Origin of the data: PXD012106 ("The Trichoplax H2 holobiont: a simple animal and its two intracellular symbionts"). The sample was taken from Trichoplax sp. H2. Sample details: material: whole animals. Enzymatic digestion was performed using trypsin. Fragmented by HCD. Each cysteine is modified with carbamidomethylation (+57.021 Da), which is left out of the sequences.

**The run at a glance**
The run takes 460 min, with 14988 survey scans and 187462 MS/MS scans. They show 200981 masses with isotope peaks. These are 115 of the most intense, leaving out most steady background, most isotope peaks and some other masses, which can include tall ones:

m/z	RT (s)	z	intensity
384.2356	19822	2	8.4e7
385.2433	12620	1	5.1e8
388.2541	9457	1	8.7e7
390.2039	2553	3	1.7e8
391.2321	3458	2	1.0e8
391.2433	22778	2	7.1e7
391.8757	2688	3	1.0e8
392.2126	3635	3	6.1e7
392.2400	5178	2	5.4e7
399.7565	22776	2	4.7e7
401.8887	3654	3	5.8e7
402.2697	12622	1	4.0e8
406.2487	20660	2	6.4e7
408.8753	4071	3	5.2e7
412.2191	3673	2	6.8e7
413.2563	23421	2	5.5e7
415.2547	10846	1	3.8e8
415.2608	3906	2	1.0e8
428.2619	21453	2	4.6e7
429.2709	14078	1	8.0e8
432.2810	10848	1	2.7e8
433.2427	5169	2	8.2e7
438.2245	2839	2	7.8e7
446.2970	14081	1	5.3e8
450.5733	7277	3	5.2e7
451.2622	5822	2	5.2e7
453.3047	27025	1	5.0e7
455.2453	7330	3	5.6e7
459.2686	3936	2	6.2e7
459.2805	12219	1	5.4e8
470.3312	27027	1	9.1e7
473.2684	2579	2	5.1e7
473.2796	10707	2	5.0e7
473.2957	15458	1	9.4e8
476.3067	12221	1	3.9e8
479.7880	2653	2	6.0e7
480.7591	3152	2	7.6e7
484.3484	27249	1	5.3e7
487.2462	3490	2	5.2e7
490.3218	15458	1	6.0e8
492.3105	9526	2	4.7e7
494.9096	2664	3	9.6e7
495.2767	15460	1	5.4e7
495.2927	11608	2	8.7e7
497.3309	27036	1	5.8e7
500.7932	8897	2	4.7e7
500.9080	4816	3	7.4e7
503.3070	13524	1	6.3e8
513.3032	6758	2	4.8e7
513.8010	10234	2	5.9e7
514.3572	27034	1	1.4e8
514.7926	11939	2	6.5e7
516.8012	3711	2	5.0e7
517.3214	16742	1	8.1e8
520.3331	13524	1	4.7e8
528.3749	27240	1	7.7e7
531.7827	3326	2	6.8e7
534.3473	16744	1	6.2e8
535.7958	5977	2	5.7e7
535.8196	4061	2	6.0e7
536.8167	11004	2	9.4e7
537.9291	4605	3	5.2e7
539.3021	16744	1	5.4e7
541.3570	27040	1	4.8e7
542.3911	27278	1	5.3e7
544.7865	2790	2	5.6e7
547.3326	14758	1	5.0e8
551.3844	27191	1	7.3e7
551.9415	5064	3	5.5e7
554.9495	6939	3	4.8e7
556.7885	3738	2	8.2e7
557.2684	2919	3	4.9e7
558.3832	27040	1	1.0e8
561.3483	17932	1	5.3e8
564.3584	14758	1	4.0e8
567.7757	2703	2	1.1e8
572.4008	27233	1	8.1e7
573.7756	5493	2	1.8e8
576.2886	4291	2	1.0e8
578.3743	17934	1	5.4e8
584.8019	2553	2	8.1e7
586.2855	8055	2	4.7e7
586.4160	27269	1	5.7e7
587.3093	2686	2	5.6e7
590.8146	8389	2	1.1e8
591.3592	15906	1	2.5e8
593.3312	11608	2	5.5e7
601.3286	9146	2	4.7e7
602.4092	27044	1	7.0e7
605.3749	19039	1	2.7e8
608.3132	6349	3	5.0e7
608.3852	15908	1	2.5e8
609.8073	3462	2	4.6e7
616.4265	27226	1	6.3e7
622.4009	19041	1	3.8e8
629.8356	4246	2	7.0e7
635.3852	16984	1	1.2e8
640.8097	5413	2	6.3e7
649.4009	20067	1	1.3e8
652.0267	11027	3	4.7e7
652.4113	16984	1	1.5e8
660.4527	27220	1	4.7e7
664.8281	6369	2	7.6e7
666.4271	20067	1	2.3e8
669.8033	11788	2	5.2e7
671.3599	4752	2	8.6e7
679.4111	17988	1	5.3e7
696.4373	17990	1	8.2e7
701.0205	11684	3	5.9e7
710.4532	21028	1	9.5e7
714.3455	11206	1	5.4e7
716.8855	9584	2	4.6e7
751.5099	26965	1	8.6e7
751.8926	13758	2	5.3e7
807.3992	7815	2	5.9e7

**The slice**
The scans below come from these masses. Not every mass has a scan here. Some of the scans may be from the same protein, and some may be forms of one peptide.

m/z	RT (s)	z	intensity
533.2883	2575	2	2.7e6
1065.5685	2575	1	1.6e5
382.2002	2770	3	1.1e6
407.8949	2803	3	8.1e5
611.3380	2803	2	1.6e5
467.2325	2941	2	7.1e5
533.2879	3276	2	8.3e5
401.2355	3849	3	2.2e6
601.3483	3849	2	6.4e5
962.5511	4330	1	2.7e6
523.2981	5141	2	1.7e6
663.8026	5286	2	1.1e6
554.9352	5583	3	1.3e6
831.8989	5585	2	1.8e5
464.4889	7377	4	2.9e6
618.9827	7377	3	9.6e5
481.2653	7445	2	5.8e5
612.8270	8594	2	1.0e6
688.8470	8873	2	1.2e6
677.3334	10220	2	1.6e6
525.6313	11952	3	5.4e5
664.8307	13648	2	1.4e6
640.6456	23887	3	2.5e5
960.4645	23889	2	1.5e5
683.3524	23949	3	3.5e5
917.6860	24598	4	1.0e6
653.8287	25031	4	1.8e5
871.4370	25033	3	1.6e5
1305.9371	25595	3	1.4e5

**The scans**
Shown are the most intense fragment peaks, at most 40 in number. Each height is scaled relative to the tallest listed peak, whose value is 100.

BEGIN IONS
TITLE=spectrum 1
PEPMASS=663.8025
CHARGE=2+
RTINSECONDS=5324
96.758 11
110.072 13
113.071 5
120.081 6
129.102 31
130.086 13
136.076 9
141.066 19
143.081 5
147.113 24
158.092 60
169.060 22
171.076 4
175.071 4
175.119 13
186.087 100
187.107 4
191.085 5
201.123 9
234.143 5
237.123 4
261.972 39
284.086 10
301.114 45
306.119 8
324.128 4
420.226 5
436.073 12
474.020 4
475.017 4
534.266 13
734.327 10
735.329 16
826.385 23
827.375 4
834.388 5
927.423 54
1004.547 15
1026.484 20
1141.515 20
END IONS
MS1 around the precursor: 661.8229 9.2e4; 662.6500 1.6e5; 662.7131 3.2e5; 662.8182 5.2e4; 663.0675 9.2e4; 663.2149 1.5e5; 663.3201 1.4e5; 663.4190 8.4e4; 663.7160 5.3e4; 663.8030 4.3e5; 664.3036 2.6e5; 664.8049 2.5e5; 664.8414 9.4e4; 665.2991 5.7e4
ID: NADVTYENCIK
Estimated probability: 0.99
Marked peaks: 147.113 -> y1; 420.226 -> y3; 534.266 -> y4; 826.385 -> y6; 927.423 -> y7; 1026.484 -> y8; 1141.515 -> y9; 186.087 -> b2; 301.114 -> b3; 129.102 -> y1-18; 130.086 -> y1-17; 169.060 -> b2-17; 284.086 -> b3-17; 158.092 -> a2; 201.123 -> internal-VT; 136.076 -> immonium Y

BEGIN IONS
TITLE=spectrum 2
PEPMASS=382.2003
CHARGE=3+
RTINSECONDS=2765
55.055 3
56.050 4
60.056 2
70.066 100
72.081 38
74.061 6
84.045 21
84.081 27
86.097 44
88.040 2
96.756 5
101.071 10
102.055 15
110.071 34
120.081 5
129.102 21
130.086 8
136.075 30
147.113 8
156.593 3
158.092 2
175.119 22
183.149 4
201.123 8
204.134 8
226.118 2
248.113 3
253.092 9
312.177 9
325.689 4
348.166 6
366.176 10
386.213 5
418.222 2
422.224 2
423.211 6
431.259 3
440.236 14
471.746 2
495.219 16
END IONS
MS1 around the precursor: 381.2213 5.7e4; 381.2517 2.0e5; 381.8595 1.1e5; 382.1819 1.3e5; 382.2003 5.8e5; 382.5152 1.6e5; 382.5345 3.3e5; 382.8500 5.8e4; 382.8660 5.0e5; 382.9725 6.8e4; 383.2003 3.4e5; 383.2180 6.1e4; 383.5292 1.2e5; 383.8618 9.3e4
ID: HDIEPLQHR
Estimated probability: 0.99
Marked peaks: 175.119 -> y1; 312.177 -> y2; 156.593 -> y2^2; 440.236 -> y3; 325.689 -> y5^2; 253.092 -> b2; 366.176 -> b3; 495.219 -> b4; 248.113 -> b4^2; 158.092 -> y1-17; 422.224 -> y3-18; 423.211 -> y3-17; 348.166 -> b3-18; 70.066 -> immonium P; 84.045 -> immonium E-18; 86.097 -> immonium L/I; 88.040 -> immonium D; 101.071 -> immonium Q; 102.055 -> immonium E; 110.071 -> immonium H

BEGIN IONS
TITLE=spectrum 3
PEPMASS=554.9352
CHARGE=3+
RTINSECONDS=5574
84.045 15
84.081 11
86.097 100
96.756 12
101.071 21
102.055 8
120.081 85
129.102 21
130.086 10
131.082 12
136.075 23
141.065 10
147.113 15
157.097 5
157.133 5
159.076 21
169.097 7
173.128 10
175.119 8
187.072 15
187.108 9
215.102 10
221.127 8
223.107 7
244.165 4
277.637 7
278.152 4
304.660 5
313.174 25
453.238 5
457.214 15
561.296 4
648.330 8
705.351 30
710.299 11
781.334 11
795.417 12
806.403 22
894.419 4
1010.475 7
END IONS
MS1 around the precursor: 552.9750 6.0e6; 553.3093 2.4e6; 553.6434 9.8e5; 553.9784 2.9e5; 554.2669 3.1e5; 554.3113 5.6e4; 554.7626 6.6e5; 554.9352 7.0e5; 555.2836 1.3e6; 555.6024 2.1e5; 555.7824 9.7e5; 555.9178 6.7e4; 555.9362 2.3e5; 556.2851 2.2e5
ID: ADRNPVSYECINPK
Estimated probability: 0.90
Marked peaks: 147.113 -> y1; 244.165 -> y2; 187.072 -> b2; 457.214 -> b4; 277.637 -> b5^2; 129.102 -> y1-18; 130.086 -> y1-17; 159.076 -> a2; 84.045 -> immonium E-18; 84.081 -> immonium K-17; 86.097 -> immonium L/I; 102.055 -> immonium E; 136.075 -> immonium Y
Probably co-isolated: VGFTGSTEVGR (2+, m/z 555.28): 157.097 -> b2; 175.119 -> y1; 561.296 -> y5; 648.330 -> y6; 705.351 -> y7; 806.403 -> y8

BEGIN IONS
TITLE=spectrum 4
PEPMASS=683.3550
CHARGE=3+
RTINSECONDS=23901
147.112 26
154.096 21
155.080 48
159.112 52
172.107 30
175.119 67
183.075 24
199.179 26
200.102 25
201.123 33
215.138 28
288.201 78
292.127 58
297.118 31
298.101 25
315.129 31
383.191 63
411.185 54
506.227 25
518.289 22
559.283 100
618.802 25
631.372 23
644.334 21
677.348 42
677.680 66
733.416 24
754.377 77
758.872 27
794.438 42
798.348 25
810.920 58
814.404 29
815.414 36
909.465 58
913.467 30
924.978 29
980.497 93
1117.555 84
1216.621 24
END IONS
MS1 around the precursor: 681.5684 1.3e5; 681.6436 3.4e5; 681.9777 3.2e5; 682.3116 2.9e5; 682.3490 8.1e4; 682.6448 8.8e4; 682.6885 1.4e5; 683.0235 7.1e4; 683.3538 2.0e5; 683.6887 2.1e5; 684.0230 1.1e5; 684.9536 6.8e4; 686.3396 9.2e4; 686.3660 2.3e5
ID: QADLLGYAVHADYITEIR
Estimated probability: 0.99
Marked peaks: 175.119 -> y1; 288.201 -> y2; 518.289 -> y4; 631.372 -> y5; 794.438 -> y6; 909.465 -> y7; 980.497 -> y8; 1117.555 -> y9; 559.283 -> y9^2; 1216.621 -> y10; 644.334 -> y11^2; 754.377 -> y13^2; 810.920 -> y14^2; 924.978 -> y16^2; 200.102 -> b2; 315.129 -> b3; 183.075 -> b2-17; 297.118 -> b3-18; 298.101 -> b3-17; 411.185 -> b4-17; 814.404 -> b8-18; 913.467 -> b9-18; 618.802 -> b12-18^2; 172.107 -> a2; 677.348 -> precursor-18^3; 677.680 -> precursor-17^3; 215.138 -> internal-IT; 292.127 -> internal-GYA

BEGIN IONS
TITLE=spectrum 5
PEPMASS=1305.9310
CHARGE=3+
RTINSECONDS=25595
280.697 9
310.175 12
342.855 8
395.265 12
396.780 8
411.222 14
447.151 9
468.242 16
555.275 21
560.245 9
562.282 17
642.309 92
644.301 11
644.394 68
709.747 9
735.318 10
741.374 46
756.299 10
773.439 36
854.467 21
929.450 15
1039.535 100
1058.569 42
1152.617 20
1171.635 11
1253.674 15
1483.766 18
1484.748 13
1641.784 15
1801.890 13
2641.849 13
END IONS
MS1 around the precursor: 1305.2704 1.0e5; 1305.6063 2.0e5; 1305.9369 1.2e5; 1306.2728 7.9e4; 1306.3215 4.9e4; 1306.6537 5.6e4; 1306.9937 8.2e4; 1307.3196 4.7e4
ID: IAVYDIDN[+0.9840]STSTLDDDDFLGEMETTLGQIVSSGTYK picked at isotope +1
Estimated probability: 0.75
Alternative assignments: IAVYDIDNSTSTLDDDDFLGEMETTLGQIVSSGTYK picked at isotope +2 (confidence 0.15)
Either deamidation, or the instrument picked a heavier isotope.
Marked peaks for the leading candidate: 310.175 -> y2; 411.222 -> y3; 468.242 -> y4; 555.275 -> y5; 642.309 -> y6; 741.374 -> y7; 854.467 -> y8; 1039.535 -> y10; 1152.617 -> y11; 1253.674 -> y12; 1483.766 -> y14; 562.282 -> b5; 447.151 -> internal-GEME

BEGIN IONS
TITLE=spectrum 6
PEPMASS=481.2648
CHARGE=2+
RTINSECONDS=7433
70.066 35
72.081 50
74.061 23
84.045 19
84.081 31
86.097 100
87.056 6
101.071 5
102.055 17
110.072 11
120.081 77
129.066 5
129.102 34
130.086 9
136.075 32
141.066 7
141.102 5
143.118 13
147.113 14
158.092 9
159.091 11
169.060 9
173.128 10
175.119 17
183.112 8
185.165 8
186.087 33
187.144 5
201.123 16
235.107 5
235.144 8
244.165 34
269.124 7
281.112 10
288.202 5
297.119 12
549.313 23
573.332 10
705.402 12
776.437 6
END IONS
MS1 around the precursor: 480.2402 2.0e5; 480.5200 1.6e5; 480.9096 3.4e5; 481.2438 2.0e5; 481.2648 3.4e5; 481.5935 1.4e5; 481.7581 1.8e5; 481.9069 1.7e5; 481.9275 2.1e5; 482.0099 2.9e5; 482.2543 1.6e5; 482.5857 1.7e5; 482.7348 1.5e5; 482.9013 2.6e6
ID: ANAGVFNLR
Estimated probability: 0.99
Marked peaks: 175.119 -> y1; 288.202 -> y2; 549.313 -> y4; 705.402 -> y6; 776.437 -> y7; 186.087 -> b2; 169.060 -> b2-17; 297.119 -> b4-17; 158.092 -> a2; 101.071 -> internal-AG-28; 129.066 -> internal-AG; 72.081 -> immonium V; 86.097 -> immonium L/I; 87.056 -> immonium N; 120.081 -> immonium F

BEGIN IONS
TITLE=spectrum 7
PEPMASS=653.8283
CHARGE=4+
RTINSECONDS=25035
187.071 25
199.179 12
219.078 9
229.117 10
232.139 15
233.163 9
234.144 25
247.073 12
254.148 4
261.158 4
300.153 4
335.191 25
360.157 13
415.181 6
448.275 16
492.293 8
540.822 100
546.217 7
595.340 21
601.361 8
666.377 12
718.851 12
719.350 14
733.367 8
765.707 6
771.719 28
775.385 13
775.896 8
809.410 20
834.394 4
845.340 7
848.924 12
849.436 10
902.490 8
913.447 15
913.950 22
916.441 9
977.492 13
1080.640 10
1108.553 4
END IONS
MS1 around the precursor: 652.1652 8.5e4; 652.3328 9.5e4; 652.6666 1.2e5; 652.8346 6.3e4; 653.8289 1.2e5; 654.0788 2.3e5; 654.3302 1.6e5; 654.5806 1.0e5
ID: DAIDMLKEFLGRDPDETAFLTSK
Estimated probability: 0.99
Marked peaks: 234.144 -> y2; 335.191 -> y3; 448.275 -> y4; 595.340 -> y5; 666.377 -> y6; 1108.553 -> y10; 718.851 -> y13^2; 775.385 -> y14^2; 848.924 -> y15^2; 913.447 -> y16^2; 977.492 -> y17^2; 733.367 -> y19^3; 771.719 -> y20^3; 809.410 -> y21^3; 187.071 -> b2; 300.153 -> b3; 415.181 -> b4; 546.217 -> b5; 916.441 -> b8; 219.078 -> internal-DM-28; 229.117 -> internal-ID; 233.163 -> internal-FL-28; 247.073 -> internal-DM; 261.158 -> internal-FL; 360.157 -> internal-IDM; 719.350 -> y13^2 isotope; 913.950 -> y16^2 isotope

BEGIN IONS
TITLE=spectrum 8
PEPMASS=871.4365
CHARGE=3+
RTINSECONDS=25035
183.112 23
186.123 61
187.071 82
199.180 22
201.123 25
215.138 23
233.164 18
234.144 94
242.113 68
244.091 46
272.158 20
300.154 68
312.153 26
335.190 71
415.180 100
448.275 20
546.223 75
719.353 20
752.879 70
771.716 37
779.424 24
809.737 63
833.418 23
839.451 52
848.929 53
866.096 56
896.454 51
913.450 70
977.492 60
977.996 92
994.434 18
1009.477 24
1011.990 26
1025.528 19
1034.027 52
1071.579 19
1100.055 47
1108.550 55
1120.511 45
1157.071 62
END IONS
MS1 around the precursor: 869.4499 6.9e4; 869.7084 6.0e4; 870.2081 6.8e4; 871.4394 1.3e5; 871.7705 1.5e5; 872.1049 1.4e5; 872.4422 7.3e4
The same neutral mass as scan 7, at another charge and at about the same time. The peaks in common include that scan's y2, y3, y4, y10, y15^2, y16^2, y17^2 and y20^3.
ID: DAIDMLKEFLGRDPDETAFLTSK
Estimated probability: 0.99
Marked peaks: 234.144 -> y2; 335.190 -> y3; 448.275 -> y4; 1108.550 -> y10; 848.929 -> y15^2; 913.450 -> y16^2; 977.492 -> y17^2; 1157.071 -> y20^2; 771.716 -> y20^3; 187.071 -> b2; 300.154 -> b3; 415.180 -> b4; 546.223 -> b5; 752.879 -> b13^2; 1009.477 -> b18^2; 1025.528 -> y18-17^2; 272.158 -> a3; 215.138 -> internal-LT; 977.996 -> y17^2 isotope

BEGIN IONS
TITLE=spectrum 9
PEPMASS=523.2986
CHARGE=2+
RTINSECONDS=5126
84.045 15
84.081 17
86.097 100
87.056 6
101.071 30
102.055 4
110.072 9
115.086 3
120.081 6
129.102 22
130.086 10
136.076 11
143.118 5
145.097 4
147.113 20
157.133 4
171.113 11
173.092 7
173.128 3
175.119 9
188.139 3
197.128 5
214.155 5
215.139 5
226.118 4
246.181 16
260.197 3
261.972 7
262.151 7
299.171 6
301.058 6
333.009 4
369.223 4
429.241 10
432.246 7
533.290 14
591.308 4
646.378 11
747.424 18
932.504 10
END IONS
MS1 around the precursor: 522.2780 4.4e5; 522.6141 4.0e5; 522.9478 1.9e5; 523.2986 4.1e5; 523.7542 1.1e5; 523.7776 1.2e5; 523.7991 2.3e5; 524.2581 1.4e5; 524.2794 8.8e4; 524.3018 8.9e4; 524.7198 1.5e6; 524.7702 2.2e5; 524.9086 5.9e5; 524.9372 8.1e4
ID: LGQTLTGEVK
Estimated probability: 0.99
Marked peaks: 147.113 -> y1; 246.181 -> y2; 432.246 -> y4; 533.290 -> y5; 646.378 -> y6; 747.424 -> y7; 932.504 -> y9; 171.113 -> b2; 299.171 -> b3; 129.102 -> y1-18; 130.086 -> y1-17; 429.241 -> y8-18^2; 143.118 -> a2; 197.128 -> internal-TL-18; 215.139 -> internal-TL; 84.045 -> immonium E-18; 84.081 -> immonium K-17; 86.097 -> immonium L/I; 101.071 -> immonium Q; 102.055 -> immonium E

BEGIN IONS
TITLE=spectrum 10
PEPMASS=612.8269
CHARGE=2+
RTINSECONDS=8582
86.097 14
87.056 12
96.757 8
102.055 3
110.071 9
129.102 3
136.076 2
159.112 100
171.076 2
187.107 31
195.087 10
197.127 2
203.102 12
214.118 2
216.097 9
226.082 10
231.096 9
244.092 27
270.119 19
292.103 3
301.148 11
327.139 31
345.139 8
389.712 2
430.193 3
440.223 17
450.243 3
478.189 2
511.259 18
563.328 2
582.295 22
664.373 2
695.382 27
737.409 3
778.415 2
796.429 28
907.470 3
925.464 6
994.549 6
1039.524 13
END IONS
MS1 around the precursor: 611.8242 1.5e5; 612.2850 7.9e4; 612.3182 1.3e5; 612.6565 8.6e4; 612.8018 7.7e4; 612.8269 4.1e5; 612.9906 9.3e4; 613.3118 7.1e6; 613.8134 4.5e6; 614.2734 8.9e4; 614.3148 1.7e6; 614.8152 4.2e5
ID: TESGLYQVSLK
Estimated probability: 0.60
Marked peaks: 737.409 -> y6; 994.549 -> y9; 231.096 -> b2; 129.102 -> y1-18; 203.102 -> a2; 86.097 -> immonium L/I; 102.055 -> immonium E; 136.076 -> immonium Y
Probably co-isolated: SVNETLAALGHN (2+, m/z 613.31): 187.107 -> b2; 270.119 -> y2; 301.148 -> b3; 327.139 -> y3; 430.193 -> b4; 440.223 -> y4; 511.259 -> y5; 582.295 -> y6; 695.382 -> y7; 796.429 -> y8; 1039.524 -> y10

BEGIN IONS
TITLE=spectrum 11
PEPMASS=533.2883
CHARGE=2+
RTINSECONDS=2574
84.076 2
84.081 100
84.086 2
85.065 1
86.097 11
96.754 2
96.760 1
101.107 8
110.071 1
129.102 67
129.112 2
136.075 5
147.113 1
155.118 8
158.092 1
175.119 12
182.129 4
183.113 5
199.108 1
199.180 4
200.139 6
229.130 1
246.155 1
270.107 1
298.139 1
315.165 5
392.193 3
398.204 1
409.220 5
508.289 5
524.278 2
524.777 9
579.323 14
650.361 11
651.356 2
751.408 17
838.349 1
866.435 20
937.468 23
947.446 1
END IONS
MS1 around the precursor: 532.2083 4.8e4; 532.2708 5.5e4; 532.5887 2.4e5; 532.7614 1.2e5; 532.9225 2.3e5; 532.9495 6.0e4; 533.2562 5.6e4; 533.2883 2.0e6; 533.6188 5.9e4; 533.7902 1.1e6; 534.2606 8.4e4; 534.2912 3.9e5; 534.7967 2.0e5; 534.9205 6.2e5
ID: KADTAAVYAR
Estimated probability: 0.99
Marked peaks: 175.119 -> y1; 246.155 -> y2; 409.220 -> y3; 508.289 -> y4; 579.323 -> y5; 650.361 -> y6; 751.408 -> y7; 866.435 -> y8; 937.468 -> y9; 200.139 -> b2; 315.165 -> b3; 158.092 -> y1-17; 229.130 -> y2-17; 392.193 -> y3-17; 182.129 -> b2-18; 183.113 -> b2-17; 298.139 -> b3-17; 398.204 -> b4-18; 101.107 -> a1; 524.278 -> precursor-18^2; 524.777 -> precursor-17^2; 84.081 -> immonium K-17; 129.112 -> immonium R; 136.075 -> immonium Y

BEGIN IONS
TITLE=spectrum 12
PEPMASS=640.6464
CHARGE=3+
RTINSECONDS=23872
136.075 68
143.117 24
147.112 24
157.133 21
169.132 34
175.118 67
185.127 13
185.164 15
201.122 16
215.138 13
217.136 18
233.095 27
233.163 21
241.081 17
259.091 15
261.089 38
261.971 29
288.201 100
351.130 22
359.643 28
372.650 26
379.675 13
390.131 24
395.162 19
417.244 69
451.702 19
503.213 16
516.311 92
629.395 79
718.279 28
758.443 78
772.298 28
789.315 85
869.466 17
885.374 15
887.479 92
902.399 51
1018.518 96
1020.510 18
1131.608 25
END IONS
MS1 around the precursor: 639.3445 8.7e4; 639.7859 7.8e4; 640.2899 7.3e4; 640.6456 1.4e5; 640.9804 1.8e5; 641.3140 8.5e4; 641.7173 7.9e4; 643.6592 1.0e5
ID: CKDENAAIMEELVELR
Estimated probability: 0.99
Marked peaks: 175.118 -> y1; 288.201 -> y2; 417.244 -> y3; 516.311 -> y4; 629.395 -> y5; 758.443 -> y6; 887.479 -> y7; 1018.518 -> y8; 1131.608 -> y9; 718.279 -> b6; 359.643 -> b6^2; 789.315 -> b7; 395.162 -> b7^2; 902.399 -> b8; 451.702 -> b8^2; 869.466 -> y7-18; 351.130 -> b6-17^2; 885.374 -> b8-17; 157.133 -> internal-AI-28; 185.127 -> internal-AI; 233.095 -> internal-ME-28; 241.081 -> internal-EE-18; 259.091 -> internal-EE; 261.089 -> internal-ME; 390.131 -> internal-MEE; 503.213 -> internal-IMEE

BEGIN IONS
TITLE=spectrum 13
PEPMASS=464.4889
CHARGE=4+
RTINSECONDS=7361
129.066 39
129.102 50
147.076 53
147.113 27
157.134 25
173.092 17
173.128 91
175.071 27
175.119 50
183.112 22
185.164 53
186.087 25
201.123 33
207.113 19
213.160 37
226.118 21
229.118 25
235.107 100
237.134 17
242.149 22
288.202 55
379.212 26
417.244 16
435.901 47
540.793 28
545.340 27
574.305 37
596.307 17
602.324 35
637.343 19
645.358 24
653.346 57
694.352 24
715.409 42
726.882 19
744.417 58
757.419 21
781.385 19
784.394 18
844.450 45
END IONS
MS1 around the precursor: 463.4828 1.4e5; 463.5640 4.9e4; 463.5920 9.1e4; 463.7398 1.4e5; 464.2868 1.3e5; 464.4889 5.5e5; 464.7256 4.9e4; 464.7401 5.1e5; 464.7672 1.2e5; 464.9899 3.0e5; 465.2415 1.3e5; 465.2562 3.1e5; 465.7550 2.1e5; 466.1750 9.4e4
ID: SSIDFPQHVSPDKEIR
Estimated probability: 0.99
Marked peaks: 175.119 -> y1; 288.202 -> y2; 417.244 -> y3; 545.340 -> y4; 757.419 -> y6; 379.212 -> y6^2; 844.450 -> y7; 540.793 -> y9^2; 653.346 -> y11^2; 435.901 -> y11^3; 726.882 -> y12^2; 784.394 -> y13^2; 175.071 -> b2; 596.307 -> y10-17^2; 147.076 -> a2

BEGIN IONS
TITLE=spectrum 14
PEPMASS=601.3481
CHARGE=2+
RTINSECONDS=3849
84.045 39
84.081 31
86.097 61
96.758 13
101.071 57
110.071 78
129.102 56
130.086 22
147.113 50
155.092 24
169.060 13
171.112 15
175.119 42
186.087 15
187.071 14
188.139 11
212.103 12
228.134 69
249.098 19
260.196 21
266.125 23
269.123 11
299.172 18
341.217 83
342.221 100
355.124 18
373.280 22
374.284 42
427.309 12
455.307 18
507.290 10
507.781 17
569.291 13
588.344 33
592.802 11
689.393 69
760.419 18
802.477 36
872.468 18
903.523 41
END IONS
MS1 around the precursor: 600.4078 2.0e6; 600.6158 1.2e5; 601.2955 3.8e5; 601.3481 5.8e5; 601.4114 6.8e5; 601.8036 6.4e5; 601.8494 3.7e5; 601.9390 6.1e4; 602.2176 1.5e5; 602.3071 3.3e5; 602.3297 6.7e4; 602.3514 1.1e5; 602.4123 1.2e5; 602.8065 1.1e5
Compared with scan 9, this peptide measures about 156.10 Da heavier. The peaks in common include that scan's b2 and b3. Moved by the same mass: that scan's y4 to 588.344 (y5 here), y5 to 689.393 (y6 here), y6 to 802.477 (y7 here), y7 to 903.523 (y8 here).
ID: LGQTLTGEVKR
Estimated probability: 0.99
Marked peaks: 175.119 -> y1; 588.344 -> y5; 689.393 -> y6; 802.477 -> y7; 903.523 -> y8; 171.112 -> b2; 299.172 -> b3; 507.290 -> y9-18^2; 507.781 -> y9-17^2; 84.045 -> immonium E-18; 84.081 -> immonium K-17; 86.097 -> immonium L/I; 101.071 -> immonium Q

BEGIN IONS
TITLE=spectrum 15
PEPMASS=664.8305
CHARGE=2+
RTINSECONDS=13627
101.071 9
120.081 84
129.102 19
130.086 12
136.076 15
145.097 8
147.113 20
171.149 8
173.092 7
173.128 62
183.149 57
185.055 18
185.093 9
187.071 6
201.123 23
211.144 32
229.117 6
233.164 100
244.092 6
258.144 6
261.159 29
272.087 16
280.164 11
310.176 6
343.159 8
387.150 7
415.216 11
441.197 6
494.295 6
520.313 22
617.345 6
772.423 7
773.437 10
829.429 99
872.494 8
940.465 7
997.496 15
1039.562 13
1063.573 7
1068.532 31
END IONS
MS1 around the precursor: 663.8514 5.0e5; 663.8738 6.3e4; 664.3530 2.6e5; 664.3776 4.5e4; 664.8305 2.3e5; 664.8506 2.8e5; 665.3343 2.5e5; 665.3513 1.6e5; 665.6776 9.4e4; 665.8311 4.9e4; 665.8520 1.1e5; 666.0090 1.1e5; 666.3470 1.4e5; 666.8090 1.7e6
ID: DSSPIPDDLLEK
Estimated probability: 0.90
Marked peaks: 147.113 -> y1; 617.345 -> y5; 829.429 -> y7; 415.216 -> y7^2; 1039.562 -> y9; 387.150 -> b4; 129.102 -> y1-18; 130.086 -> y1-17; 258.144 -> y2-18; 185.055 -> b2-18; 272.087 -> b3-18; 441.197 -> internal-IPDD

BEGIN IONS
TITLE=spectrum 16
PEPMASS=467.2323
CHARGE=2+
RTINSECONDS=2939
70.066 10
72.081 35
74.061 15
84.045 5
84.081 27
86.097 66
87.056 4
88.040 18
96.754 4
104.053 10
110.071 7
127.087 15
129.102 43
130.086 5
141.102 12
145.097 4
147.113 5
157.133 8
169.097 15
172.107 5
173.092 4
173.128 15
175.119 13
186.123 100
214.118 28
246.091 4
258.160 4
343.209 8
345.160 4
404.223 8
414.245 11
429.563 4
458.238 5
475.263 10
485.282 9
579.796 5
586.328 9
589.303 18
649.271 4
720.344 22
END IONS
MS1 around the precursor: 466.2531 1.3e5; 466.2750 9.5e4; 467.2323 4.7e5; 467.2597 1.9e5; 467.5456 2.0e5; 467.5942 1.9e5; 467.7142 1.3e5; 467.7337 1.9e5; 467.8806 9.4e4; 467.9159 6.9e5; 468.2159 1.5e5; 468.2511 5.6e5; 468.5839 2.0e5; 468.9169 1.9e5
ID: NVMNATAGR
Estimated probability: 0.99
Marked peaks: 175.119 -> y1; 404.223 -> y4; 475.263 -> y5; 589.303 -> y6; 720.344 -> y7; 214.118 -> b2; 345.160 -> b3; 458.238 -> y5-17; 87.056 -> a1; 186.123 -> a2; 145.097 -> internal-AT-28; 173.092 -> internal-AT; 246.091 -> internal-MN; 72.081 -> immonium V; 74.061 -> immonium T; 104.053 -> immonium M
Probably co-isolated: TEKSEAGITAAPAR (3+, m/z 467.92): 343.209 -> y3; 414.245 -> y4; 485.282 -> y5; 586.328 -> y6

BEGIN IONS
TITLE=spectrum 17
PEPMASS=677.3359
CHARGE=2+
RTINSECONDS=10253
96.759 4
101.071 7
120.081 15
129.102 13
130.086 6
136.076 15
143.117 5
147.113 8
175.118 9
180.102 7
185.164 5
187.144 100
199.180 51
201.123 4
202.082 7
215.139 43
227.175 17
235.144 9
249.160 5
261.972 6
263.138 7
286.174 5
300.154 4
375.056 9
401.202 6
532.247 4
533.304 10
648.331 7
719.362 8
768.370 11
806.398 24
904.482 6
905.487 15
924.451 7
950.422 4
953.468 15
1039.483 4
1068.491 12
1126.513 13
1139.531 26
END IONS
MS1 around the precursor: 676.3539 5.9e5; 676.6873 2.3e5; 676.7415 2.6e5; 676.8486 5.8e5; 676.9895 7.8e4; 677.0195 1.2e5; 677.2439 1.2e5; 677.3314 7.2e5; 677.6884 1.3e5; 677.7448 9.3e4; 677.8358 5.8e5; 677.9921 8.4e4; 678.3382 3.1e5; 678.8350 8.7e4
ID: TLADFSADSSAIR
Estimated probability: 0.99
Marked peaks: 175.118 -> y1; 533.304 -> y5; 648.331 -> y6; 719.362 -> y7; 806.398 -> y8; 953.468 -> y9; 1068.491 -> y10; 1139.531 -> y11; 215.139 -> b2; 286.174 -> b3; 401.202 -> b4; 187.144 -> a2; 300.154 -> internal-LAD; 120.081 -> immonium F

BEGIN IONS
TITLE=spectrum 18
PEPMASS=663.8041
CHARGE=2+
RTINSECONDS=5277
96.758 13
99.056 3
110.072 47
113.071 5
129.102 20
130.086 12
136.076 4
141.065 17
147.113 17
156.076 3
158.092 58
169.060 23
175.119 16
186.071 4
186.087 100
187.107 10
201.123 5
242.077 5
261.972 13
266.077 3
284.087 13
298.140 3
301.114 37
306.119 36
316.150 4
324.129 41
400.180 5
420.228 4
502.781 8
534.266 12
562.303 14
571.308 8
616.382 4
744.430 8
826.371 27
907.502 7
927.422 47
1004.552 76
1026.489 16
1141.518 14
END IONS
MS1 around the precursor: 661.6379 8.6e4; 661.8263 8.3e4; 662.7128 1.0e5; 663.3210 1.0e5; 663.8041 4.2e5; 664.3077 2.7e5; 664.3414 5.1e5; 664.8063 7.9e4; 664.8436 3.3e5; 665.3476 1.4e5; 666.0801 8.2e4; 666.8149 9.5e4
The same precursor as scan 1. The peaks in common include that scan's b3, y1, y3, y4, y6, y7, y8 and y9.
ID: NADVTYENCIK
Estimated probability: 0.99
Marked peaks: 147.113 -> y1; 420.228 -> y3; 534.266 -> y4; 826.371 -> y6; 927.422 -> y7; 1026.489 -> y8; 1141.518 -> y9; 186.087 -> b2; 301.114 -> b3; 400.180 -> b4; 129.102 -> y1-18; 130.086 -> y1-17; 169.060 -> b2-17; 284.087 -> b3-17; 158.092 -> a2; 201.123 -> internal-VT; 298.140 -> internal-DVT-18; 316.150 -> internal-DVT; 136.076 -> immonium Y
Probably co-isolated: GEHPYQISLQR (2+, m/z 664.34): 175.119 -> y1; 324.129 -> b3; 744.430 -> y6; 907.502 -> y7; 1004.552 -> y8

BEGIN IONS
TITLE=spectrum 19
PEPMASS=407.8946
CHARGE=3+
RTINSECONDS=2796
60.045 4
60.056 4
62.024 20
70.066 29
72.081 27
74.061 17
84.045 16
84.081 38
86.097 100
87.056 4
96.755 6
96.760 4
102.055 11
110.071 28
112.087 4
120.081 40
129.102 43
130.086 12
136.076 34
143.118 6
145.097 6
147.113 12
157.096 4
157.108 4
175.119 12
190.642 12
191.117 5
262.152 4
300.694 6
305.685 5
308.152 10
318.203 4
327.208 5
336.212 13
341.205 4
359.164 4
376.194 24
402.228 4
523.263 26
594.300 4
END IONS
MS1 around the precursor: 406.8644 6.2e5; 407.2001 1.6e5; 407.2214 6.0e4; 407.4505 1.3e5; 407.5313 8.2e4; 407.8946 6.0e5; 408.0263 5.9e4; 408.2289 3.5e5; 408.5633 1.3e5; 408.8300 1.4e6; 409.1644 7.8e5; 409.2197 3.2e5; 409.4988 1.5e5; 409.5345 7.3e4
ID: RKLETAFNSR
Estimated probability: 0.99
Marked peaks: 175.119 -> y1; 262.152 -> y2; 376.194 -> y3; 523.263 -> y4; 594.300 -> y5; 157.108 -> y1-18; 359.164 -> y3-17; 190.642 -> b3-18^2; 305.685 -> b5-18^2; 341.205 -> b6-18^2; 60.045 -> immonium S; 74.061 -> immonium T; 84.045 -> immonium E-18; 84.081 -> immonium K-17; 86.097 -> immonium L/I; 87.056 -> immonium N; 102.055 -> immonium E; 112.087 -> immonium R-17; 120.081 -> immonium F

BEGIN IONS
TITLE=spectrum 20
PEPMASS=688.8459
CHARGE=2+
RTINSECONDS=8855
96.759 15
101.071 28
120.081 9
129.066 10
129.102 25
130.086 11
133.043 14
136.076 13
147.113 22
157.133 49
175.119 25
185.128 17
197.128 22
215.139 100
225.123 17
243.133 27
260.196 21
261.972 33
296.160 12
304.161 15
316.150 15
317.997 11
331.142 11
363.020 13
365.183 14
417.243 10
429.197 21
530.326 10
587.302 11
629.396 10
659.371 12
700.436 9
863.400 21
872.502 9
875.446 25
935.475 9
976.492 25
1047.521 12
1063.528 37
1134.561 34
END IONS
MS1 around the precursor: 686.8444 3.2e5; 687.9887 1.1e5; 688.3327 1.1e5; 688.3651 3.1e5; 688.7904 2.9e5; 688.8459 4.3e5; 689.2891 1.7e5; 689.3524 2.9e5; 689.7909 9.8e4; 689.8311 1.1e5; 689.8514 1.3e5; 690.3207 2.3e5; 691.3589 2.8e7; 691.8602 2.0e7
ID: EIASTTDELIER
Estimated probability: 0.99
Marked peaks: 175.119 -> y1; 304.161 -> y2; 417.243 -> y3; 530.326 -> y4; 659.371 -> y5; 875.446 -> y7; 976.492 -> y8; 1063.528 -> y9; 1134.561 -> y10; 243.133 -> b2; 225.123 -> b2-18; 296.160 -> b3-18; 215.139 -> a2; 157.133 -> internal-IA-28; 185.128 -> internal-IA

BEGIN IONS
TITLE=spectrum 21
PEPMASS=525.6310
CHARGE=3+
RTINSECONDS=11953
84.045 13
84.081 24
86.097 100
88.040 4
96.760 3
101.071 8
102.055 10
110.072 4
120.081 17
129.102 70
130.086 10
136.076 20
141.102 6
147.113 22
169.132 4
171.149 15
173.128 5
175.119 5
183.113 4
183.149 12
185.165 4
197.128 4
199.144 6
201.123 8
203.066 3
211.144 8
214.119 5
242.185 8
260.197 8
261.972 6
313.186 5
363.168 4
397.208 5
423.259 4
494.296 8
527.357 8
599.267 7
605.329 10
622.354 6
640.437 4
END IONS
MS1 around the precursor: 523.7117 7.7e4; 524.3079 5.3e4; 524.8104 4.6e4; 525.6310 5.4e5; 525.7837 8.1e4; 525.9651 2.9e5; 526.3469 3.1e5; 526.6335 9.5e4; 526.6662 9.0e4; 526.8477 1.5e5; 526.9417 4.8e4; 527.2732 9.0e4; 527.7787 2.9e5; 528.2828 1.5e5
ID: LKPLGESDLQAYLK
Estimated probability: 0.90
Marked peaks: 147.113 -> y1; 260.197 -> y2; 423.259 -> y3; 494.296 -> y4; 622.354 -> y5; 242.185 -> b2; 129.102 -> y1-18; 130.086 -> y1-17; 605.329 -> y5-17; 183.149 -> internal-PL-28; 203.066 -> internal-SD; 211.144 -> internal-PL; 313.186 -> internal-LQA; 363.168 -> internal-QAY; 397.208 -> internal-PLGE; 599.267 -> internal-PLGESD; 84.045 -> immonium E-18; 84.081 -> immonium K-17; 86.097 -> immonium L/I; 88.040 -> immonium D; 101.071 -> immonium Q; 102.055 -> immonium E; 136.076 -> immonium Y

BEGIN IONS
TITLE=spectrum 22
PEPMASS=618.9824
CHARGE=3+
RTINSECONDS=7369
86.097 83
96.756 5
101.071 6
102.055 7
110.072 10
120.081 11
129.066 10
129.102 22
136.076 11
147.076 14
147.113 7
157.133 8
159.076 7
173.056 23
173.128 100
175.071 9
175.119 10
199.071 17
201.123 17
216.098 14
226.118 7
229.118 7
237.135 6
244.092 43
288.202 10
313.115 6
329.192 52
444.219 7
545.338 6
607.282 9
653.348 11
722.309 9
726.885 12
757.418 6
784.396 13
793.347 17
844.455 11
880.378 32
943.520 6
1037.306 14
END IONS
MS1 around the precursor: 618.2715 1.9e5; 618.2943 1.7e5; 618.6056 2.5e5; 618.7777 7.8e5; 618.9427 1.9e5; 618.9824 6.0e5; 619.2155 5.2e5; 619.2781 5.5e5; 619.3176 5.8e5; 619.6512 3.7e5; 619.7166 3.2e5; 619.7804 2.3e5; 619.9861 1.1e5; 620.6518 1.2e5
The same neutral mass as scan 13, in a different charge state and at about the same time. The peaks in common include scan 13's y1, y2, y4, y6, y7, y11^2, y12^2 and y13^2.
ID: SSIDFPQHVSPDKEIR
Estimated probability: 0.99
Marked peaks: 175.119 -> y1; 288.202 -> y2; 545.338 -> y4; 757.418 -> y6; 844.455 -> y7; 943.520 -> y8; 653.348 -> y11^2; 726.885 -> y12^2; 784.396 -> y13^2; 175.071 -> b2; 147.076 -> a2; 86.097 -> immonium L/I; 101.071 -> immonium Q; 102.055 -> immonium E; 110.072 -> immonium H; 120.081 -> immonium F

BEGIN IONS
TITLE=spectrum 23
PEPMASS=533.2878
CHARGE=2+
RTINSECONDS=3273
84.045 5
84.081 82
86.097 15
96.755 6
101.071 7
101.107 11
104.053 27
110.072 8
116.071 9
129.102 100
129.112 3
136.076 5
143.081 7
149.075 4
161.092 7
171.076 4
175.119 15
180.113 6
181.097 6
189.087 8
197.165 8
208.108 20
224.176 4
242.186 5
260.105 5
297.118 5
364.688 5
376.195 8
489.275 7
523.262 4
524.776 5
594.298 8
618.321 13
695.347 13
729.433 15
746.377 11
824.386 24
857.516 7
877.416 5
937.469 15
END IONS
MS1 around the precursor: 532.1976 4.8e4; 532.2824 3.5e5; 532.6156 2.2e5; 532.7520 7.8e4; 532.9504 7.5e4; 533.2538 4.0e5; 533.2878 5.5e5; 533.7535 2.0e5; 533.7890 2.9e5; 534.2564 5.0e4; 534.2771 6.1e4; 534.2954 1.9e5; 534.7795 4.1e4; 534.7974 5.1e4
Compared with scan 19, this peptide measures about 156.10 Da lighter. Shared peaks include that scan's y1, y3, y4 and y5.
ID: KLETAFNSR
Estimated probability: 0.99
Marked peaks: 175.119 -> y1; 376.195 -> y3; 523.262 -> y4; 594.298 -> y5; 695.347 -> y6; 824.386 -> y7; 937.469 -> y8; 242.186 -> b2; 224.176 -> b2-18; 101.107 -> a1; 524.776 -> precursor-17^2; 84.045 -> immonium E-18; 84.081 -> immonium K-17; 86.097 -> immonium L/I; 129.112 -> immonium R
Probably co-isolated: STMQELNSR (2+, m/z 533.25): 189.087 -> b2; 489.275 -> y4; 618.321 -> y5; 746.377 -> y6; 877.416 -> y7

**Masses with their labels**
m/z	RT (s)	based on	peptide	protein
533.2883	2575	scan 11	KADTAAVYAR	Peptidase M3A/M3B catalytic domain-containing protein (B3RQH1)
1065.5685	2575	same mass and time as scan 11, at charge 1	KADTAAVYAR	Peptidase M3A/M3B catalytic domain-containing protein (B3RQH1)
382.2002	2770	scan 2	HDIEPLQHR	C2 domain-containing protein (B3S6Q5)
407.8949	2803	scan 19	RKLETAFNSR	Peptidase M3A/M3B catalytic domain-containing protein (B3RQH1)
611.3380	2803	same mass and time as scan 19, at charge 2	RKLETAFNSR	Peptidase M3A/M3B catalytic domain-containing protein (B3RQH1)
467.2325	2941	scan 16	NVMNATAGR	Peptidase M3A/M3B catalytic domain-containing protein (B3RQH1)
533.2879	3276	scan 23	KLETAFNSR	Peptidase M3A/M3B catalytic domain-containing protein (B3RQH1)
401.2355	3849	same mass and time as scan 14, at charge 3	LGQTLTGEVKR	Peptidase M3A/M3B catalytic domain-containing protein (B3RQH1)
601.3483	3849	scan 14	LGQTLTGEVKR	Peptidase M3A/M3B catalytic domain-containing protein (B3RQH1)
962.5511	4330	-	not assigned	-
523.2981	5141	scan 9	LGQTLTGEVK	Peptidase M3A/M3B catalytic domain-containing protein (B3RQH1)
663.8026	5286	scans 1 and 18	NADVTYENCIK	Peptidase M3A/M3B catalytic domain-containing protein (B3RQH1)
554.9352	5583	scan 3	ADRNPVSYECINPK	C2 domain-containing protein (B3S6Q5)
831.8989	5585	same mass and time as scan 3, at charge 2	ADRNPVSYECINPK	C2 domain-containing protein (B3S6Q5)
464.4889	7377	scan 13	SSIDFPQHVSPDKEIR	Peptidase M3A/M3B catalytic domain-containing protein (B3RQH1)
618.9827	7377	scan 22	SSIDFPQHVSPDKEIR	Peptidase M3A/M3B catalytic domain-containing protein (B3RQH1)
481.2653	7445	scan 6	ANAGVFNLR	Peptidase M3A/M3B catalytic domain-containing protein (B3RQH1)
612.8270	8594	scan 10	TESGLYQVSLK (uncertain)	Peptidase M3A/M3B catalytic domain-containing protein (B3RQH1), if the peptide is right
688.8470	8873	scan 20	EIASTTDELIER	Peptidase M3A/M3B catalytic domain-containing protein (B3RQH1)
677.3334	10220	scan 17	TLADFSADSSAIR	Peptidase M3A/M3B catalytic domain-containing protein (B3RQH1)
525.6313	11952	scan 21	LKPLGESDLQAYLK	Peptidase M3A/M3B catalytic domain-containing protein (B3RQH1)
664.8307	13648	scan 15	DSSPIPDDLLEK	Peptidase M3A/M3B catalytic domain-containing protein (B3RQH1)
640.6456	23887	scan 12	CKDENAAIMEELVELR	Peptidase M3A/M3B catalytic domain-containing protein (B3RQH1)
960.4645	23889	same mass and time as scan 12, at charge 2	CKDENAAIMEELVELR	Peptidase M3A/M3B catalytic domain-containing protein (B3RQH1)
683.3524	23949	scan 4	QADLLGYAVHADYITEIR	Peptidase M3A/M3B catalytic domain-containing protein (B3RQH1)
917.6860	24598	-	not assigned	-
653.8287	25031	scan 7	DAIDMLKEFLGRDPDETAFLTSK	Peptidase M3A/M3B catalytic domain-containing protein (B3RQH1)
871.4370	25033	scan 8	DAIDMLKEFLGRDPDETAFLTSK	Peptidase M3A/M3B catalytic domain-containing protein (B3RQH1)
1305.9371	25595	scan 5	IAVYDIDN[+0.9840]STSTLDDDDFLGEMETTLGQIVSSGTYK picked at isotope +1 (uncertain)	C2 domain-containing protein (B3S6Q5)

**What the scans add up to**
- Scans 1, 4, 6, 7, 8, 9, 11, 12, 13, 14, 15, 16, 17, 18, 19, 20, 21, 22 and 23: 16 peptides of Peptidase M3A/M3B catalytic domain-containing protein (TRIADDRAFT_22587, B3RQH1, Trichoplax adhaerens). These scans cover residues 18-29, 42-81, 115-125, 223-248, 251-268, 287-300, 512-523, 530-538, 554-563, 615-623 and 637-659 of its 664 residues. Scan 10 may belong here too.
- Scans 2, 3 and 5: 3 peptides of C2 domain-containing protein (TRIADDRAFT_29988, B3S6Q5, Trichoplax adhaerens). These scans cover residues 80-115, 243-256 and 524-532 of its 532 residues.